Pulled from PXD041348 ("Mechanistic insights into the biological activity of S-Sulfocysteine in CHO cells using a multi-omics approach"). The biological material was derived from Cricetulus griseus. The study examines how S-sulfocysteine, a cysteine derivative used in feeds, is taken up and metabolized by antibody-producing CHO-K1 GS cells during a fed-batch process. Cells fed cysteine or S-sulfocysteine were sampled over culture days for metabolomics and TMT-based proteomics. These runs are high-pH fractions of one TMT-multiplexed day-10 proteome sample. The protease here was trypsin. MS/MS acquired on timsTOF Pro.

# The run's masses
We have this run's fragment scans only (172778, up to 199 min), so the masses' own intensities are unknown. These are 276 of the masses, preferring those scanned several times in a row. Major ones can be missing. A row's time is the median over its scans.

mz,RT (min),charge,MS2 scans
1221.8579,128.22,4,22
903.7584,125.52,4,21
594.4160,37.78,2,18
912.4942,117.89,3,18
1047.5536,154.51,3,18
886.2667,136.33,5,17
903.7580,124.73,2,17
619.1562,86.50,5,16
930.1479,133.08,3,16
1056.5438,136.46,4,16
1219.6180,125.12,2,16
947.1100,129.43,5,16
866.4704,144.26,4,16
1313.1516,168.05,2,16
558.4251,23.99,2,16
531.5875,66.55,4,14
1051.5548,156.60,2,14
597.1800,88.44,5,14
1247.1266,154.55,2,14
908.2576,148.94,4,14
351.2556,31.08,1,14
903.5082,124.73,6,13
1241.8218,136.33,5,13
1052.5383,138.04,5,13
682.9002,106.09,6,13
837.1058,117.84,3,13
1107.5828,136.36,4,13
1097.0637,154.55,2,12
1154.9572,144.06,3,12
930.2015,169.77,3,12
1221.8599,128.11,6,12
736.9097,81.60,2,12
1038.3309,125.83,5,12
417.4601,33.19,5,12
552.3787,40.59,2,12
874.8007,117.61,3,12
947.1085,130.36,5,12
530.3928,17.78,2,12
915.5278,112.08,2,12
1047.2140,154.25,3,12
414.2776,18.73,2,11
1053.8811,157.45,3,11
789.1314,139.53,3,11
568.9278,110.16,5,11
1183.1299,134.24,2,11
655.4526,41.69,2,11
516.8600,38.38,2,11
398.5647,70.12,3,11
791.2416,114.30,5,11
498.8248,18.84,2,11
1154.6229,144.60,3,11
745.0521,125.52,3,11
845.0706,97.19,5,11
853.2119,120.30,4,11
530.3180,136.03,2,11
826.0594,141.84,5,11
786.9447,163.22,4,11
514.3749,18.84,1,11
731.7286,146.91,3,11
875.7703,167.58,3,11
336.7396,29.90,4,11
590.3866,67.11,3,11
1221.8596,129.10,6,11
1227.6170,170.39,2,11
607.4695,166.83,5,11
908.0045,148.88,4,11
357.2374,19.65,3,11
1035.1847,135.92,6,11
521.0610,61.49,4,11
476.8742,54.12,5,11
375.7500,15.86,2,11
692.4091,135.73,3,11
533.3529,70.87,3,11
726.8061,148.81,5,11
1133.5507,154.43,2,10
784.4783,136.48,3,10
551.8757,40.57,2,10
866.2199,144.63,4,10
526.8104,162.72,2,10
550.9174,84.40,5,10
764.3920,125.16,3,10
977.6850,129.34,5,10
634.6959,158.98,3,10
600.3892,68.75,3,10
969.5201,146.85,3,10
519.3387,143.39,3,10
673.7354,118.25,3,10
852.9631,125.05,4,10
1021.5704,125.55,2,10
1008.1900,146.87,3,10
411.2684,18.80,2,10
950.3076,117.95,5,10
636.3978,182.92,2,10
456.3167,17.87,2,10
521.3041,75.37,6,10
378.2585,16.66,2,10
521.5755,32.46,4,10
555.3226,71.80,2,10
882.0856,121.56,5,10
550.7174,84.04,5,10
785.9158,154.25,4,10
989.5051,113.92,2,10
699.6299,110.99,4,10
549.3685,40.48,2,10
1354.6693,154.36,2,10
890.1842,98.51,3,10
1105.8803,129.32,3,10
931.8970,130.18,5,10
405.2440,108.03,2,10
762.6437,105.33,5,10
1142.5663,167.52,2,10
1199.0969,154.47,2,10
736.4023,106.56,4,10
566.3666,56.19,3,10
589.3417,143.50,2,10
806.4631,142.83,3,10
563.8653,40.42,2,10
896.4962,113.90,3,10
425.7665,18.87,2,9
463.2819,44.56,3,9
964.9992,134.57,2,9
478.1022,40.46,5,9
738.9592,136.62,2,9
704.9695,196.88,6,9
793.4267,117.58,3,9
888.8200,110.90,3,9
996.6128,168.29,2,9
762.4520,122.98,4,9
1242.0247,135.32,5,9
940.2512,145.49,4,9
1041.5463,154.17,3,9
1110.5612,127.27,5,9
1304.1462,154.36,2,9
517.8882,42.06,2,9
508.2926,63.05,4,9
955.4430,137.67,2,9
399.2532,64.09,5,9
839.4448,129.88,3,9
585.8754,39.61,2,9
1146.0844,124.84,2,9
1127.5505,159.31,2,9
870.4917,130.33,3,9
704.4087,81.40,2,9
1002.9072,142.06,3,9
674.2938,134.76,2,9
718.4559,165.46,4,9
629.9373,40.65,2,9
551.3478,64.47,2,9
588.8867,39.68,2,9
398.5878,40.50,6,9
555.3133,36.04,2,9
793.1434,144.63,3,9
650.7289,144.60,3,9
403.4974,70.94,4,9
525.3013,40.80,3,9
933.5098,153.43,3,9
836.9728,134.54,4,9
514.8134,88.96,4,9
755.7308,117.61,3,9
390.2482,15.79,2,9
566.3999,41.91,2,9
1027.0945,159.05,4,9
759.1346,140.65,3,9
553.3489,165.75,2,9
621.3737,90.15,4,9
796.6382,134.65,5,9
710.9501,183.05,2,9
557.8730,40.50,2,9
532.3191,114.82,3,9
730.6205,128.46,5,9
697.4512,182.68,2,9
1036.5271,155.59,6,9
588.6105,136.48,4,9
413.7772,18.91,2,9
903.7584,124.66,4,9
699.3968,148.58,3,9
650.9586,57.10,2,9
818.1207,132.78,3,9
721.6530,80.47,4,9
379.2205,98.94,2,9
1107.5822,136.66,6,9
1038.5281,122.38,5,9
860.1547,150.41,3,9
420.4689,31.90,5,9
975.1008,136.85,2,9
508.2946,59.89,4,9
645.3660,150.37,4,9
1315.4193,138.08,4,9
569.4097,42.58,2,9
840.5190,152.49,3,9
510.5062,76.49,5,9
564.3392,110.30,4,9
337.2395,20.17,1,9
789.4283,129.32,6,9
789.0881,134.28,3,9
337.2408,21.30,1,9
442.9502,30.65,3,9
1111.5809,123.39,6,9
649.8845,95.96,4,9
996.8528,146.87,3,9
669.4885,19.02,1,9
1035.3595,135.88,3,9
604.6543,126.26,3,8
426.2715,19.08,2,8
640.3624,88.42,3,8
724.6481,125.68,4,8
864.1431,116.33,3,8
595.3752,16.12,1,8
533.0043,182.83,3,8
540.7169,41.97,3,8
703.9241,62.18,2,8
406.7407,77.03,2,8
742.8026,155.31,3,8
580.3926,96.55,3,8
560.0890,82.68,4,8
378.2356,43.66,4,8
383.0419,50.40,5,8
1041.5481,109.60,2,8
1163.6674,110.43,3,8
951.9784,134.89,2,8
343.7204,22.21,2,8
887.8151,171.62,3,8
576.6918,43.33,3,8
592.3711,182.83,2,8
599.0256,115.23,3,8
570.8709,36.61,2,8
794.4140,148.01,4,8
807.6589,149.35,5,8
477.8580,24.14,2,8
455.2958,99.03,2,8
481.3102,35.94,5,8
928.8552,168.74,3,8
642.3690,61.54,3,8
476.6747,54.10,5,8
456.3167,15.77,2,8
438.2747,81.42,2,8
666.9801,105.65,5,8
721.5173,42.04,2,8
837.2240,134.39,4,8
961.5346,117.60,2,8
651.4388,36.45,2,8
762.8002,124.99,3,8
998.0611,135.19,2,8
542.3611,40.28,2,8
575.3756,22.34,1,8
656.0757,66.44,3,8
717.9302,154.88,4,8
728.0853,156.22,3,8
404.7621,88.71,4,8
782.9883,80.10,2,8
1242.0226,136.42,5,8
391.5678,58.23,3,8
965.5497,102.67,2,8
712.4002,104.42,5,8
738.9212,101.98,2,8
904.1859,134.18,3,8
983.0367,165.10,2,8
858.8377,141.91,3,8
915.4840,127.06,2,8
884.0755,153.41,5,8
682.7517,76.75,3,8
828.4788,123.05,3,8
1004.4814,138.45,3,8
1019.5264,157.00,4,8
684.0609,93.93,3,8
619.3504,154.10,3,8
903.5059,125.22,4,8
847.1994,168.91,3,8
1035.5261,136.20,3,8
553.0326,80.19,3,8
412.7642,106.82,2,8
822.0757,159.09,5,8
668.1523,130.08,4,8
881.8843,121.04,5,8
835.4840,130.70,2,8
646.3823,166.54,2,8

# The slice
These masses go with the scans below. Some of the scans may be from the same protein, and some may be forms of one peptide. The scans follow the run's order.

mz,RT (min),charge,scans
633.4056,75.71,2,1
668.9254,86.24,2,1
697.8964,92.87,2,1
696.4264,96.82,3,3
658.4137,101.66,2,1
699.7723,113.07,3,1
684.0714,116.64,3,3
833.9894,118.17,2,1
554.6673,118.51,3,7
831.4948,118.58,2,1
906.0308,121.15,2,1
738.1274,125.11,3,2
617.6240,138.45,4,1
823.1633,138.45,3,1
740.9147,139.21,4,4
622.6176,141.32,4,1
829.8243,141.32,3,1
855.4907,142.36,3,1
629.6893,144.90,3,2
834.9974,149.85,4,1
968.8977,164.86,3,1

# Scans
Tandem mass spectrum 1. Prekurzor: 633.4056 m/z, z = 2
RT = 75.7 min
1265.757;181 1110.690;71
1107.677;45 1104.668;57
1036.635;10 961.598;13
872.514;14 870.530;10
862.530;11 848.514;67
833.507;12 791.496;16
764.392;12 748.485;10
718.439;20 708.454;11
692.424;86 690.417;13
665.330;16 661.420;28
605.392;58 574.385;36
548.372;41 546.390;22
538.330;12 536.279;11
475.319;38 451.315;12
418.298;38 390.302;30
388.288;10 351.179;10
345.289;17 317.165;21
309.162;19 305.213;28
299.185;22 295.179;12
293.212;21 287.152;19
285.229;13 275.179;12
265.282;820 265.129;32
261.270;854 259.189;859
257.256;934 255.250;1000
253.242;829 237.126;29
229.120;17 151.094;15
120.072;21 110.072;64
Peak assignments: y1 451.315 | y2 548.372 | y3 605.392 | y4 692.424 | y5 791.496 | y6 848.514 | b1 418.298 | b2 475.319 | b3 574.385 | b4 661.420 | b5 718.439 | a1 390.302 | a3 546.390 | whole tag 305.213
Leading candidate: (+304.21)-IGVSGPK(+304.21), probability 0.90

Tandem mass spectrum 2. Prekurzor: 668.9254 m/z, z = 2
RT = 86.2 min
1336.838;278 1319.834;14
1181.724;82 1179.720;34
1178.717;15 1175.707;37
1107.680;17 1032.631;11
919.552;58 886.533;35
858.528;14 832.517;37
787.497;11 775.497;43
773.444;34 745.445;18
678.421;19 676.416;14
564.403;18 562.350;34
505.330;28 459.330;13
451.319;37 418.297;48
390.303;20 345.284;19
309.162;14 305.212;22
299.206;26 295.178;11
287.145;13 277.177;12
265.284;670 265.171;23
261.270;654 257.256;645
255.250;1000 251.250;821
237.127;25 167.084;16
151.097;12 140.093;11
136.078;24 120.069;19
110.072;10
Peak assignments: y1 451.319 | y2 564.403 | y4 775.497 | y5 832.517 | y6 919.552 | b1 418.297 | b2 505.330 | b3 562.350 | b5 773.444 | b6 886.533 | a1 390.303 | parent 1336.838 | whole tag 305.212
Leading candidate: (+304.21)-LSGPNLK(+304.21), probability 0.90

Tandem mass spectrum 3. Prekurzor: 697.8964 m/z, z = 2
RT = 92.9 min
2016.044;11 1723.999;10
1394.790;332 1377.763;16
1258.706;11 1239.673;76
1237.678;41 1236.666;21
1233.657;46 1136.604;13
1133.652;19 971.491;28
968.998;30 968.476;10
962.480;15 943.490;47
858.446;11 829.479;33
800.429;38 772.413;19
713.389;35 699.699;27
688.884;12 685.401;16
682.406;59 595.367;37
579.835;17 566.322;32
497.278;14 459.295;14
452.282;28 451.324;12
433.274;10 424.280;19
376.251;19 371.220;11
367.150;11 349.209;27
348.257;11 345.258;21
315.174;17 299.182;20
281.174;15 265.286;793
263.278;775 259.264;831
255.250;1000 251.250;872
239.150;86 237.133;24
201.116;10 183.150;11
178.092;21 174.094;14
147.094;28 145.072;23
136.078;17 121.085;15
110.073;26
Peak assignments: y1 451.324 | y3 595.367 | y4 682.406 | y5 829.479 | b1 452.282 | b2 566.322 | b3 713.389 | b4 800.429 | a1 424.280 | a3 685.401 | parent-18^2 688.884 | parent 1394.790
Leading candidate: (+304.21)-FNFSGSK(+304.21), probability 0.90

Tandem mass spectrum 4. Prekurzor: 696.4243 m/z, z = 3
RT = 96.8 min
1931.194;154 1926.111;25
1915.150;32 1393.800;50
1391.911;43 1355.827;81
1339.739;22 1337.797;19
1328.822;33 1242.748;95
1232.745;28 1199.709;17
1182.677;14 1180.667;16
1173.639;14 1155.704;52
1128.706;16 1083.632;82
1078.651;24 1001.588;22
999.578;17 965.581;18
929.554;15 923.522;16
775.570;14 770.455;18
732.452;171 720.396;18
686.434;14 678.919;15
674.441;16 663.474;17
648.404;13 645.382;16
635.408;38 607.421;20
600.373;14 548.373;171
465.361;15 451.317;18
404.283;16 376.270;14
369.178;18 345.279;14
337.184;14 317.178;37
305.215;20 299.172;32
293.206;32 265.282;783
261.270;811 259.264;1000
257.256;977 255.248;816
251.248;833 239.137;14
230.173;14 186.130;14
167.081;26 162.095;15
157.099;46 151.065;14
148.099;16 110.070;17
Peak assignments: y1 451.317 | y2 548.373 | y3 635.408 | y4 732.452 | b5 1155.704 | b6 1242.748 | b7 1355.827 | b9^2 770.455 | b7-18 1337.797 | whole tag 305.215
Leading candidate: (+304.21)-FK(+304.21)AEASLPSPK(+304.21), probability 0.90

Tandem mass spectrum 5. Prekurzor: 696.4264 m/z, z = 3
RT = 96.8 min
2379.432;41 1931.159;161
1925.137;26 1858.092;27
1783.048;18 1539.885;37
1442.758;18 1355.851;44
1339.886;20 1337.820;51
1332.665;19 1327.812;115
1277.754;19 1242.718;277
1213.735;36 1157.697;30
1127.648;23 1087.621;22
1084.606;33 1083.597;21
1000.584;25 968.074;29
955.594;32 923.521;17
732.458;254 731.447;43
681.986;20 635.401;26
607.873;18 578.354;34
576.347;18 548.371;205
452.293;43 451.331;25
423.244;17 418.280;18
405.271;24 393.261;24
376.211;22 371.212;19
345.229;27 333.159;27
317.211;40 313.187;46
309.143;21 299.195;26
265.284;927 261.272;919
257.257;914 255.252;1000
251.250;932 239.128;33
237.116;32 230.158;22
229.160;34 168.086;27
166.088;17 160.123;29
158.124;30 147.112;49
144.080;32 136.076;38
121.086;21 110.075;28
The same precursor as scan 4 and at about the same time. Shared peaks include scan 4's y2, y3 and y4.
Peak assignments: y2 548.371 | y3 635.401 | y4 732.458 | b5^2 578.354 | b6 1242.718 | b9 1539.885 | b7-18 1337.820
Leading candidate: (+304.21)-FK(+304.21)AEASLPSPK(+304.21), probability 0.90

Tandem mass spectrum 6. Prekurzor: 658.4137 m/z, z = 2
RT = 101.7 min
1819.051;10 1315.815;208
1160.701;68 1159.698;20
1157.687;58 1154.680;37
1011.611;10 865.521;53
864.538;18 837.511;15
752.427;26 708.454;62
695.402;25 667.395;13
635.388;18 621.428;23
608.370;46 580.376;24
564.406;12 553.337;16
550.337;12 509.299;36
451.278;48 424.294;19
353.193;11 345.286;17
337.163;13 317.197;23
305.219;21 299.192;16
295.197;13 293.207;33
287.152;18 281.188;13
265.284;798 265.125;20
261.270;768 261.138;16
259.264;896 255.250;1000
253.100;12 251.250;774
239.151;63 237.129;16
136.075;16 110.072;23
Peak assignments: y2 564.406 | y3 621.428 | y4 708.454 | y6 864.538 | b2 509.299 | b3 608.370 | b4 695.402 | b5 752.427 | b6 865.521 | a1 424.294 | a3 580.376 | a6 837.511 | parent 1315.815
Leading candidate: (+304.21)-FGVSGLK(+304.21), probability 0.90

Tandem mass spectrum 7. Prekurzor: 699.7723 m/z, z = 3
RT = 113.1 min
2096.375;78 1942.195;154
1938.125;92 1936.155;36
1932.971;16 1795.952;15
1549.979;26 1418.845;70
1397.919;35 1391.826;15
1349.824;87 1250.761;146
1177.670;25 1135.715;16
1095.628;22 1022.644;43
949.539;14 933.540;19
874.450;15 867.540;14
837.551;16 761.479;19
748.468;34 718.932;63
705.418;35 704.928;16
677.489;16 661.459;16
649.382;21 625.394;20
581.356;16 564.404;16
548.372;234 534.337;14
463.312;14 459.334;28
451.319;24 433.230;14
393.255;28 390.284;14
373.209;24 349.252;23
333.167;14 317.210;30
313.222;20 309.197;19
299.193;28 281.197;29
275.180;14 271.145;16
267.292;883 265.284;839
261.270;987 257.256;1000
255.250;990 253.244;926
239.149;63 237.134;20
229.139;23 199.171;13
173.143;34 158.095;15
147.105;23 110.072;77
Peak assignments: y1 451.319 | y2 548.372 | y3 661.459 | b4 1022.644 | b6 1250.761 | b7 1349.824 | b8^2 718.932 | b8-18 1418.845
Leading candidate: (+304.21)-IK(+304.21)GDLDVSIPK(+304.21), probability 0.90

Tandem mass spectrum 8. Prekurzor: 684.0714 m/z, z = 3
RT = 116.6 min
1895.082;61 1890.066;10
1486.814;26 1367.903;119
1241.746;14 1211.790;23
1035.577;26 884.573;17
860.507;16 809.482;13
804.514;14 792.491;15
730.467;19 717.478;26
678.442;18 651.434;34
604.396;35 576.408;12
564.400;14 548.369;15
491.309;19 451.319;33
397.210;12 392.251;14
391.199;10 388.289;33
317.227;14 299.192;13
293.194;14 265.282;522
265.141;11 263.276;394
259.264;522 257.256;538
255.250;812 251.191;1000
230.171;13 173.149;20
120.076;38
Peak assignments: y1 451.319 | y2 564.400 | y3 678.442 | y4 809.482 | y6 1035.577 | b2 884.573
Leading candidate: (+304.21)-FK(+304.21)MPEMNIK(+304.21), probability 0.90
Probable co-eluting peptide: (+304.21)-SVIISIK(+304.21) [z=2] - b2 491.309 | b3 604.396 | y3 651.434 | b4 717.478 | b5 804.514

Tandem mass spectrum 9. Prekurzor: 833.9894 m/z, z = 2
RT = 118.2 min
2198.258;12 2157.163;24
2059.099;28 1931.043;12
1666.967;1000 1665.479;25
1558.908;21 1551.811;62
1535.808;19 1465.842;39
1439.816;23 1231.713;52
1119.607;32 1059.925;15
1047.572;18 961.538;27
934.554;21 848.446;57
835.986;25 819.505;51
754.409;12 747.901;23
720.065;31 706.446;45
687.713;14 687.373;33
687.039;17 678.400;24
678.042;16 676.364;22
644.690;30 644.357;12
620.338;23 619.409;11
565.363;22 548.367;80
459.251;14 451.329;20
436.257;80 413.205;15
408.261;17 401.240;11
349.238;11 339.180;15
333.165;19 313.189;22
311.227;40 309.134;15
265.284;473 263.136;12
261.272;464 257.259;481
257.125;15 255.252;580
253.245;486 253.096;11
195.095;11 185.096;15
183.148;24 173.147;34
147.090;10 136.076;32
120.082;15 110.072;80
Peak assignments: y2 548.367 | y3 619.409 | y4 706.446 | y6 934.554 | y9 1231.713 | b1 436.257 | b3 620.338 | b5 848.446 | b6 961.538 | b8 1119.607 | a1 408.261 | parent 1666.967
Leading candidate: (+304.21)-MPSLDISAPK(+304.21), probability 0.90

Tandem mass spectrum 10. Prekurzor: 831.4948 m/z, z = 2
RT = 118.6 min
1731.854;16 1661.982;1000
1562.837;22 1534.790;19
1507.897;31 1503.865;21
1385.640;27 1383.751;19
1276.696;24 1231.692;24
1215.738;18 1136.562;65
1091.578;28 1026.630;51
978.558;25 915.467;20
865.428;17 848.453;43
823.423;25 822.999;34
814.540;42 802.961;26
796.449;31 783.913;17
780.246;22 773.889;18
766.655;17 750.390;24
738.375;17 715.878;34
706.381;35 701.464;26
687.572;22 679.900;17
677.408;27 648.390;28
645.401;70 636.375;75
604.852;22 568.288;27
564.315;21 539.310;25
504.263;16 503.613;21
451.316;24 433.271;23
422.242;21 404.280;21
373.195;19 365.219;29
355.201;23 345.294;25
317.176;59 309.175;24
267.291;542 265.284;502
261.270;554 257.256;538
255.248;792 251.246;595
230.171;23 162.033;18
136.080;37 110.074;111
Peak assignments: y1 451.316 | y3 701.464 | y4 814.540 | y6 1026.630 | b3 636.375 | b5 848.453 | parent-17^2 822.999 | imm(H) 110.074
Leading candidate: (+304.21)-ISMPDLHLK(+304.21), probability 0.90

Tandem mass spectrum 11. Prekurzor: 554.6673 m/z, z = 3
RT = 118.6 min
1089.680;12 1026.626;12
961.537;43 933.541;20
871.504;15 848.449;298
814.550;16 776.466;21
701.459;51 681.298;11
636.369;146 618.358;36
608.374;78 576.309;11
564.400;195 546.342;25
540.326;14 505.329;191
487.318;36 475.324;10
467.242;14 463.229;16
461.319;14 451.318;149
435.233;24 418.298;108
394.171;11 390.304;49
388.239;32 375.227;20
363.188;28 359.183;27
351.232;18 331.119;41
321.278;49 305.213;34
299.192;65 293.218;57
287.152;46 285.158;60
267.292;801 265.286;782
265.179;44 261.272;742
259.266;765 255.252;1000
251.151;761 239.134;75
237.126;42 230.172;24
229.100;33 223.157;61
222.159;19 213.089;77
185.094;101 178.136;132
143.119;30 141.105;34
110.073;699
Same neutral mass as scan 10, at another charge and at about the same time. The peaks in common include scan 10's b3, b5, y1, y3, y4 and y6.
Peak assignments: y1 451.318 | y2 564.400 | y3 701.459 | y3^2 351.232 | y4 814.550 | y6 1026.626 | b1 418.298 | b2 505.329 | b3 636.369 | b5 848.449 | b6 961.537 | b2-18 487.318 | b3-18 618.358 | a1 390.304 | a3 608.374 | a6 933.541 | internal PDLH 463.229 | internal PDLHL 576.309 | imm(H) 110.073 | whole tag 305.213
Leading candidate: (+304.21)-ISMPDLHLK(+304.21), probability 0.99

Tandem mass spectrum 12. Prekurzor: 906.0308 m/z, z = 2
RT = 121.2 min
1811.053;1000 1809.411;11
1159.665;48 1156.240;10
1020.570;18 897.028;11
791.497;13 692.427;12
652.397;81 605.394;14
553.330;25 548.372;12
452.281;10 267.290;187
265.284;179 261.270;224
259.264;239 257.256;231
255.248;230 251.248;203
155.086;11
Peak assignments: y2 548.372 | y3 605.394 | y4 692.427 | y5 791.497 | y9 1159.665 | b1 452.281 | b2 553.330 | b3 652.397 | b7 1020.570 | parent-18^2 897.028 | parent 1811.053
Leading candidate: (+304.21)-FTVPGVDVSGPK(+304.21), probability 0.90

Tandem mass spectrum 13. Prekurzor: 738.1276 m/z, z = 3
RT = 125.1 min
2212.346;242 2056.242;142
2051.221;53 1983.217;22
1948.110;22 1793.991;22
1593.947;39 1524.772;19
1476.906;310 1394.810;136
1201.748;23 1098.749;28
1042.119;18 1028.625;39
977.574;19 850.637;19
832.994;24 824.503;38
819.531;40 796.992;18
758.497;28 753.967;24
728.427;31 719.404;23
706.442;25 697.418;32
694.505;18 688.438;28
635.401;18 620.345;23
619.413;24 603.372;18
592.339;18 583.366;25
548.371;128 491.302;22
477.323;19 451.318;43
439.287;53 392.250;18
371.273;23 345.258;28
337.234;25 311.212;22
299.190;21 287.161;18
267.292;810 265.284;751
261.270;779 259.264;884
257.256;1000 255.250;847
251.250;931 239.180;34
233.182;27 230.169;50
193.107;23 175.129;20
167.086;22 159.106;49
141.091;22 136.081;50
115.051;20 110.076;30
Relative to scan 9, the neutral mass is about 545.40 Da heavier. Shared peaks include scan 9's y2, y3 and y4.
Peak assignments: y1 451.318 | y2 548.371 | y3 619.413 | y4 706.442 | y5 819.531 | b5^2 583.366 | b7^2 697.418 | b8^2 753.967 | b9 1593.947 | b10^2 832.994 | y4-18 688.438 | parent 2212.346
Leading candidate: (+304.21)-LK(+304.21)MPSLDISAPK(+304.21), probability 0.75

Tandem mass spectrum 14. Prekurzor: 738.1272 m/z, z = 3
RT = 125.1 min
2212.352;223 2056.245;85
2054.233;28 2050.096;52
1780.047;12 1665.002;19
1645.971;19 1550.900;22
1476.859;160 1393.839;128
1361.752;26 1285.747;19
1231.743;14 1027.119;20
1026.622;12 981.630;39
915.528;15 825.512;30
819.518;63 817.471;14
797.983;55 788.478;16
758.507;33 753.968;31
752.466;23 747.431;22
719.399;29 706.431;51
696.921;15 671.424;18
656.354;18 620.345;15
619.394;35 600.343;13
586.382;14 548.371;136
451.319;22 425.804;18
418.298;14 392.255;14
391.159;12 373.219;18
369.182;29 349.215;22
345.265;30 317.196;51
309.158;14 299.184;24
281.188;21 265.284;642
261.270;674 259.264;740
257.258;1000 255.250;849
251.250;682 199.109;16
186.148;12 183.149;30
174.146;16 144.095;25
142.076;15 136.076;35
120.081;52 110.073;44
Compared with scan 9, the neutral mass is about 545.40 Da heavier. Recurring here: scan 9's y2 and y4. Moved by the same mass: scan 9's b1 to 981.630 (b3 here), b5 to 1393.839 (b7 here), b8 to 1665.002 (b10 here).
Peak assignments: y1 451.319 | y2 548.371 | y4 706.431 | y5 819.518 | y9 1231.743 | b1 418.298 | b2^2 425.804 | b3 981.630 | b7 1393.839 | b8^2 753.968 | b10 1665.002 | b9-18^2 788.478 | parent 2212.352
Leading candidate: (+304.21)-LK(+304.21)MPSLDISAPK(+304.21), probability 0.70

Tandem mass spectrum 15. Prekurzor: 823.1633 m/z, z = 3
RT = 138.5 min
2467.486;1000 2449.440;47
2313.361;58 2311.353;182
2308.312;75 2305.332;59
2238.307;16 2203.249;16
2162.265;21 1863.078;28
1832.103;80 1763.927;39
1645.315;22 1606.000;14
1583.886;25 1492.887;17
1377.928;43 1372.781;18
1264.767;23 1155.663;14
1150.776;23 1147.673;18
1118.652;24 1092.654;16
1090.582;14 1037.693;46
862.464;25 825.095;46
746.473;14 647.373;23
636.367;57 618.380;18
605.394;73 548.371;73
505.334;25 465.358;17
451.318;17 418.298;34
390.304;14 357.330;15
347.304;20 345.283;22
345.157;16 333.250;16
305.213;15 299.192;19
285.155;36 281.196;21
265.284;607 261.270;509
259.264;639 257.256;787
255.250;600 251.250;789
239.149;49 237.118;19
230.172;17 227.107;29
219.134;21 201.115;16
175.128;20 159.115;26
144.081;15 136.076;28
Peak assignments: y1 451.318 | y2 548.371 | y3 605.394 | y4 1037.693 | y5 1150.776 | y9 1606.000 | y11 1832.103 | b1 418.298 | b2 505.334 | b3 636.367 | b5 862.464 | b7 1090.582 | b11 1863.078 | a1 390.304 | whole tag 305.213
Leading candidate: (+304.21)-ISMPEIDLNLK(+304.21)GPK(+304.21), probability 0.90

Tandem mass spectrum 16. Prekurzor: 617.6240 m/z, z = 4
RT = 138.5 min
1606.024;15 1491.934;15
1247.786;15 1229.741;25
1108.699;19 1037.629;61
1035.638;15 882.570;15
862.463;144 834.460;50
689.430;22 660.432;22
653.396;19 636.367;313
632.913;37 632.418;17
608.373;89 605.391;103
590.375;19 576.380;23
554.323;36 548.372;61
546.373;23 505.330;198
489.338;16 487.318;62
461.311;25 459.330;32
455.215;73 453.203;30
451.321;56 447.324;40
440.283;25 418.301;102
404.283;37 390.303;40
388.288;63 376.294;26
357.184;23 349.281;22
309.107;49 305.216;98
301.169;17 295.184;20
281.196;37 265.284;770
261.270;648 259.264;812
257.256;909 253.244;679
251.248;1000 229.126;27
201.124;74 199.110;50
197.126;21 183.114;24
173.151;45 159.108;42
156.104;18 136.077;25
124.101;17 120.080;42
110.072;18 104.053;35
Same neutral mass as scan 15, at another charge and at about the same time. The peaks in common include that scan's b1, b2, b3, b5, y1, y2, y3 and y9.
Peak assignments: y1 451.321 | y2 548.372 | y3 605.391 | y6^2 632.913 | y9 1606.024 | b1 418.301 | b2 505.330 | b3 636.367 | b5 862.463 | y6-17 1247.786 | b2-18 487.318 | a1 390.303 | a3 608.373 | imm(M) 104.053 | whole tag 305.216
Leading candidate: (+304.21)-ISMPEIDLNLK(+304.21)GPK(+304.21), probability 0.99

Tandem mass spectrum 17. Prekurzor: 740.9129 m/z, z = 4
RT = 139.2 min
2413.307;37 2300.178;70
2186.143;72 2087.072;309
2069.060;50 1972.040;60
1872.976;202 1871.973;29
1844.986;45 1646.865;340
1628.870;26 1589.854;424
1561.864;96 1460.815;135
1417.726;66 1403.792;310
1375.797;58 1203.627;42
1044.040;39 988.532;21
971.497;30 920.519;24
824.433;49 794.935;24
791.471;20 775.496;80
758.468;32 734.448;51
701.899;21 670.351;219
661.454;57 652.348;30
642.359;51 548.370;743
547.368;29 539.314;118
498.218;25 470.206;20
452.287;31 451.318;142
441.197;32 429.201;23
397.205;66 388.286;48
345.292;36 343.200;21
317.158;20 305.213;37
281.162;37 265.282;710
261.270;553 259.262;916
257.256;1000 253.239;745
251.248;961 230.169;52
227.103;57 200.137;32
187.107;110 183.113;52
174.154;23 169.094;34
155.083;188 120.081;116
Peak assignments: y1 451.318 | y2 548.370 | y3 661.454 | y4 775.496 | b1 452.287 | b2 539.314 | b3 670.351 | b5 824.433 | b6 971.497 | b7 1403.792 | b8 1460.815 | b9 1589.854 | b10 1646.865 | b12 1872.976 | b13 1972.040 | b14 2087.072 | b14^2 1044.040 | b15 2186.143 | b16 2300.178 | y4-17 758.468 | b3-18 652.348 | b10-18 1628.870 | b14-18 2069.060 | a3 642.359 | a7 1375.797 | a9 1561.864 | a12 1844.986 | internal PEVD 441.197 | internal PGFK(+304.21) 734.448 | internal PGFK(+304.21)G 791.471 | imm(F) 120.081 | whole tag 305.213
Leading candidate: (+304.21)-FSMPGFK(+304.21)GEGPEVDVNLPK(+304.21), probability 0.99

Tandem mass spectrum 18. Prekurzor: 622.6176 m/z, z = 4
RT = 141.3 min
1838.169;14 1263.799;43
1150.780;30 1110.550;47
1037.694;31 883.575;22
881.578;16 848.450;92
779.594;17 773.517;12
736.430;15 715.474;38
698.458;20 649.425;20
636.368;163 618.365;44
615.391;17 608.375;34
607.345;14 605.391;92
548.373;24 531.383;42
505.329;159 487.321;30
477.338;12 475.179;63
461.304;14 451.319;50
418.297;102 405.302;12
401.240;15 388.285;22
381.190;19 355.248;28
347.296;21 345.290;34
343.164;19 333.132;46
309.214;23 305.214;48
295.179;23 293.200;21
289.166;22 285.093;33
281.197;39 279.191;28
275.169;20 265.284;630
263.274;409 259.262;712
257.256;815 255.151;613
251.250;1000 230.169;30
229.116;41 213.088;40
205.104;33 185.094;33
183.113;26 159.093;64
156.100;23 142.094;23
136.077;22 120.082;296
Peak assignments: y1 451.319 | y2 548.373 | y3 605.391 | y4 1037.694 | y5 1150.780 | b1 418.297 | b2 505.329 | b3 636.368 | b5 848.450 | b7 1110.550 | b2-18 487.321 | a2 477.338 | a3 608.375 | parent-17^4 618.365 | imm(F) 120.082 | whole tag 305.214
Leading candidate: (+304.21)-ISMPDFDLNLK(+304.21)GPK(+304.21), probability 0.99

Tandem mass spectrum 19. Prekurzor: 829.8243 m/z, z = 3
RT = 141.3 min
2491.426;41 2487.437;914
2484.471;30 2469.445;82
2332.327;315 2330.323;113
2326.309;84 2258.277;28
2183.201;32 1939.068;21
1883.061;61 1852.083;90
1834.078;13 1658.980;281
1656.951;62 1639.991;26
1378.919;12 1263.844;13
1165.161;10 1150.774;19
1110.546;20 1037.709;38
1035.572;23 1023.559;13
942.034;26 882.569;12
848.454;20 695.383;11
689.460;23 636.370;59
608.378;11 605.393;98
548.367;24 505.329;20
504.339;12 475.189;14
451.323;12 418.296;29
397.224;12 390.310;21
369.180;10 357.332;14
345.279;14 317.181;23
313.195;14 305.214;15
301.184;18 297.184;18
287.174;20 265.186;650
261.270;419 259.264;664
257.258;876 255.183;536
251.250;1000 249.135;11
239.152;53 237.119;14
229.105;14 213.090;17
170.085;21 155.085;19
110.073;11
The same neutral mass as scan 18, at another charge and at about the same time. Recurring here: scan 18's b3, b5, b7, y1, y2, y3, y4 and y5.
Peak assignments: y1 451.323 | y2 548.367 | y3 605.393 | y4 1037.709 | y5 1150.774 | y7^2 689.460 | y9 1639.991 | y11 1852.083 | y13^2 1035.572 | b1 418.296 | b2 505.329 | b3 636.370 | b5 848.454 | b7 1110.546 | b11 1883.061 | b11^2 942.034 | y11-18 1834.078 | a1 390.310 | a3 608.378 | parent 2487.437 | whole tag 305.214
Leading candidate: (+304.21)-ISMPDFDLNLK(+304.21)GPK(+304.21), probability 0.90

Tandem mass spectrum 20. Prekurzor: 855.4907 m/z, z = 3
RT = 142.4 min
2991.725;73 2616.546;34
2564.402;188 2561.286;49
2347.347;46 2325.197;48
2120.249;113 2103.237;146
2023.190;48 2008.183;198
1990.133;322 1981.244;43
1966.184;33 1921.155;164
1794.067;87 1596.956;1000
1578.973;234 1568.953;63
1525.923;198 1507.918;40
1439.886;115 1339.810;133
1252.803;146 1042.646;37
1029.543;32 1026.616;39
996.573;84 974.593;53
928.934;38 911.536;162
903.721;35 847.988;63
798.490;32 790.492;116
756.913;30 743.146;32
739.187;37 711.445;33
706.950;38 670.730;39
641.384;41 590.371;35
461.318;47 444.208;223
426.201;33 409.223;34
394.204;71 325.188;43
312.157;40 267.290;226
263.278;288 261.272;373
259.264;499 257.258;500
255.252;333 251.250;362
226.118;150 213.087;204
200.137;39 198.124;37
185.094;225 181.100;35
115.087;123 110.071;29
Peak assignments: y4 444.208 | b3^2 461.318 | b6 1252.803 | b7 1339.810 | b9 1525.923 | b10 1596.956 | b12^2 911.536 | b13 1921.155 | b14 2008.183 | y4-18 426.201 | b8-17^2 711.445 | b9-18 1507.918 | b10-18 1578.973 | b14-18 1990.133 | b15-18 2103.237 | a10 1568.953 | internal PDV 312.157 | internal PQV 325.188
Leading candidate: (+304.21)-IK(+304.21)APSFSVSAPQVSIPDVN, probability 0.99

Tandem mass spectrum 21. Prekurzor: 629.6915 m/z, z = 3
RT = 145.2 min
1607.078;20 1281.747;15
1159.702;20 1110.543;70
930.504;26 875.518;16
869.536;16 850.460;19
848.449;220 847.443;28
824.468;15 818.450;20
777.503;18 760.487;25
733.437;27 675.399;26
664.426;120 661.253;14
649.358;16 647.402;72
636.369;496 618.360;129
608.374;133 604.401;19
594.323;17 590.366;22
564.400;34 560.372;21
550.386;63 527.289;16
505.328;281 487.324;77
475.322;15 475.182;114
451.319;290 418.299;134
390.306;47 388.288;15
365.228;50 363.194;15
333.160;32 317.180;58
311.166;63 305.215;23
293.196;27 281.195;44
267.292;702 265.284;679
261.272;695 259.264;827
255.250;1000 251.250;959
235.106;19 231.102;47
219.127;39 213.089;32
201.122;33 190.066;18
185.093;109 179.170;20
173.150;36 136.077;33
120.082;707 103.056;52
Peak assignments: y1 451.319 | y2 550.386 | y3 664.426 | b1 418.299 | b2 505.328 | b3 636.369 | b5 848.449 | b7 1110.543 | y3-17 647.402 | y4-17 760.487 | y5-17 875.518 | b2-18 487.324 | b3-18 618.360 | a1 390.306 | a3 608.374 | internal PDFD 475.182 | imm(F) 120.082 | whole tag 305.215
Leading candidate: (+304.21)-ISMPDFDLNVK(+304.21), probability 0.99

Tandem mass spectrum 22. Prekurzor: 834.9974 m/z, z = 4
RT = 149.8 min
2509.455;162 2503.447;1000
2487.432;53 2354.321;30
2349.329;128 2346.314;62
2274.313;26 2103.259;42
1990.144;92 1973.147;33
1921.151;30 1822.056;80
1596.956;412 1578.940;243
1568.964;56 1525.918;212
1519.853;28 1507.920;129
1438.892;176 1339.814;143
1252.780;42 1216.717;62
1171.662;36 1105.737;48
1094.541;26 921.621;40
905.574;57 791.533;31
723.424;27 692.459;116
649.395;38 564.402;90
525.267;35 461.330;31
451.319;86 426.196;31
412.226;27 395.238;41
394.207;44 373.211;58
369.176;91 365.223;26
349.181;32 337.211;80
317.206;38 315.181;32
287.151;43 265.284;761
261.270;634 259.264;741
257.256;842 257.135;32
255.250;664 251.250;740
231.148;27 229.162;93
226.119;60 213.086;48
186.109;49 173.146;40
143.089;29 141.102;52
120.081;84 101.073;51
Compared with scan 20, the neutral mass is about 772.51 Da heavier. Shared peaks include that scan's b3^2, b6, b7, b9, b10 and b13. Moved by the same mass: scan 20's y4 to 1216.717 (y8 here).
Peak assignments: y1 451.319 | y2 564.402 | y3 692.459 | y4 791.533 | y5 905.574 | y8 1216.717 | b3 921.621 | b3^2 461.330 | b5 1105.737 | b6 1252.780 | b7 1339.814 | b8 1438.892 | b9 1525.918 | b10 1596.956 | b12 1822.056 | b13 1921.151 | b9-18 1507.920 | b10-18 1578.940 | b14-18 1990.144 | b15-18 2103.259 | a10 1568.964 | internal PDVN 426.196 | internal PDVNV 525.267 | imm(F) 120.081
Leading candidate: (+304.21)-IK(+304.21)APSFSVSAPQVSIPDVNVQLK(+304.21), probability 0.99

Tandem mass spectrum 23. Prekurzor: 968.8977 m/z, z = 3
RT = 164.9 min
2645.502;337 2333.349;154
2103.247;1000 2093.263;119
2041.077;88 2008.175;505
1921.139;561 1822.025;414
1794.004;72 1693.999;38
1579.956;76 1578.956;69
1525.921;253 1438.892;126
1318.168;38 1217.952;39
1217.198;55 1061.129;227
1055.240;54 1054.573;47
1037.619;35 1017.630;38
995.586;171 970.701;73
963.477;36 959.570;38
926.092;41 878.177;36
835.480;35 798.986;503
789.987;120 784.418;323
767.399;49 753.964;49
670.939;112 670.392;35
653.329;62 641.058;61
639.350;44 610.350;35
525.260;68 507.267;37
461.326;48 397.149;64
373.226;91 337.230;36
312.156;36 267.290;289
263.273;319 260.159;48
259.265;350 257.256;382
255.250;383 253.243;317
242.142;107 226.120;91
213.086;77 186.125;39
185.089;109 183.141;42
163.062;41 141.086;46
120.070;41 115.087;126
Relative to scan 20, the neutral mass is about 340.22 Da heavier. The peaks in common include that scan's b3^2, b9, b13 and b14. Moved by the same mass: that scan's y4 to 784.418 (y7 here).
Peak assignments: y2 260.159 | y7 784.418 | b3^2 461.326 | b8 1438.892 | b9 1525.921 | b10^2 798.986 | b11 1693.999 | b13 1921.139 | b14 2008.175 | b15^2 1061.129 | b17 2333.349 | b20 2645.502 | y7-17 767.399 | b10-18 1578.956 | b10-17 1579.956 | b10-18^2 789.987 | b14-18^2 995.586 | b15-18 2103.247 | internal PD 213.086 | internal PQ 226.120 | internal PDV 312.156 | internal PDVNVQ 653.329
Leading candidate: (+304.21)-IK(+304.21)APSFSVSAPQVSIPDVNVQL, probability 0.90

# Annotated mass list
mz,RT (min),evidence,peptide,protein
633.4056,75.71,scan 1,(+304.21)-IGVSGPK(+304.21),Ahnak
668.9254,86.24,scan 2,(+304.21)-LSGPNLK(+304.21),Ahnak
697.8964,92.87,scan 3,(+304.21)-FNFSGSK(+304.21),Ahnak
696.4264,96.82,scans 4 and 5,(+304.21)-FK(+304.21)AEASLPSPK(+304.21),Ahnak
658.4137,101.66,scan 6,(+304.21)-FGVSGLK(+304.21),Ahnak
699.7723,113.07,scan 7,(+304.21)-IK(+304.21)GDLDVSIPK(+304.21),Ahnak
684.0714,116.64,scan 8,(+304.21)-FK(+304.21)MPEMNIK(+304.21),Ahnak
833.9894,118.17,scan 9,(+304.21)-MPSLDISAPK(+304.21),Ahnak
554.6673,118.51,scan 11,(+304.21)-ISMPDLHLK(+304.21),Ahnak
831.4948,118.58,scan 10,(+304.21)-ISMPDLHLK(+304.21),Ahnak
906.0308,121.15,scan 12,(+304.21)-FTVPGVDVSGPK(+304.21),Ahnak
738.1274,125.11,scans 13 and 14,(+304.21)-LK(+304.21)MPSLDISAPK(+304.21) (uncertain),"Ahnak, if the peptide is right"
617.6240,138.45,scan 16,(+304.21)-ISMPEIDLNLK(+304.21)GPK(+304.21),Ahnak
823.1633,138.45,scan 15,(+304.21)-ISMPEIDLNLK(+304.21)GPK(+304.21),Ahnak
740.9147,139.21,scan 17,(+304.21)-FSMPGFK(+304.21)GEGPEVDVNLPK(+304.21),Ahnak
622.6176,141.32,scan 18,(+304.21)-ISMPDFDLNLK(+304.21)GPK(+304.21),Ahnak
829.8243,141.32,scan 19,(+304.21)-ISMPDFDLNLK(+304.21)GPK(+304.21),Ahnak
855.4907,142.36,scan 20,(+304.21)-IK(+304.21)APSFSVSAPQVSIPDVN,Ahnak
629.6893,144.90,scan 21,(+304.21)-ISMPDFDLNVK(+304.21),Ahnak
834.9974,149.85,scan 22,(+304.21)-IK(+304.21)APSFSVSAPQVSIPDVNVQLK(+304.21),Ahnak
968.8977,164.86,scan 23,(+304.21)-IK(+304.21)APSFSVSAPQVSIPDVNVQL,Ahnak

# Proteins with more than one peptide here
- Scans 1, 2, 3, 4, 5, 6, 7, 8, 9, 10, 11, 12, 15, 16, 17, 18, 19, 20, 21, 22 and 23: 17 peptides of Neuroblast differentiation-associated protein AHNAK isoform X20 (Ahnak, A0A9J7GVT0). These scans cover residues 1262-1280, 1311-1319, 1323-1331, 2794-2800, 3034-3044, 3172-3178, 3297-3303, 4140-4153, 4214-4224, 4274-4287, 4578-4594, 4782-4792, 4823-4834 and 4862-4884 of its 5551 residues. Scans 13 and 14 may belong here too.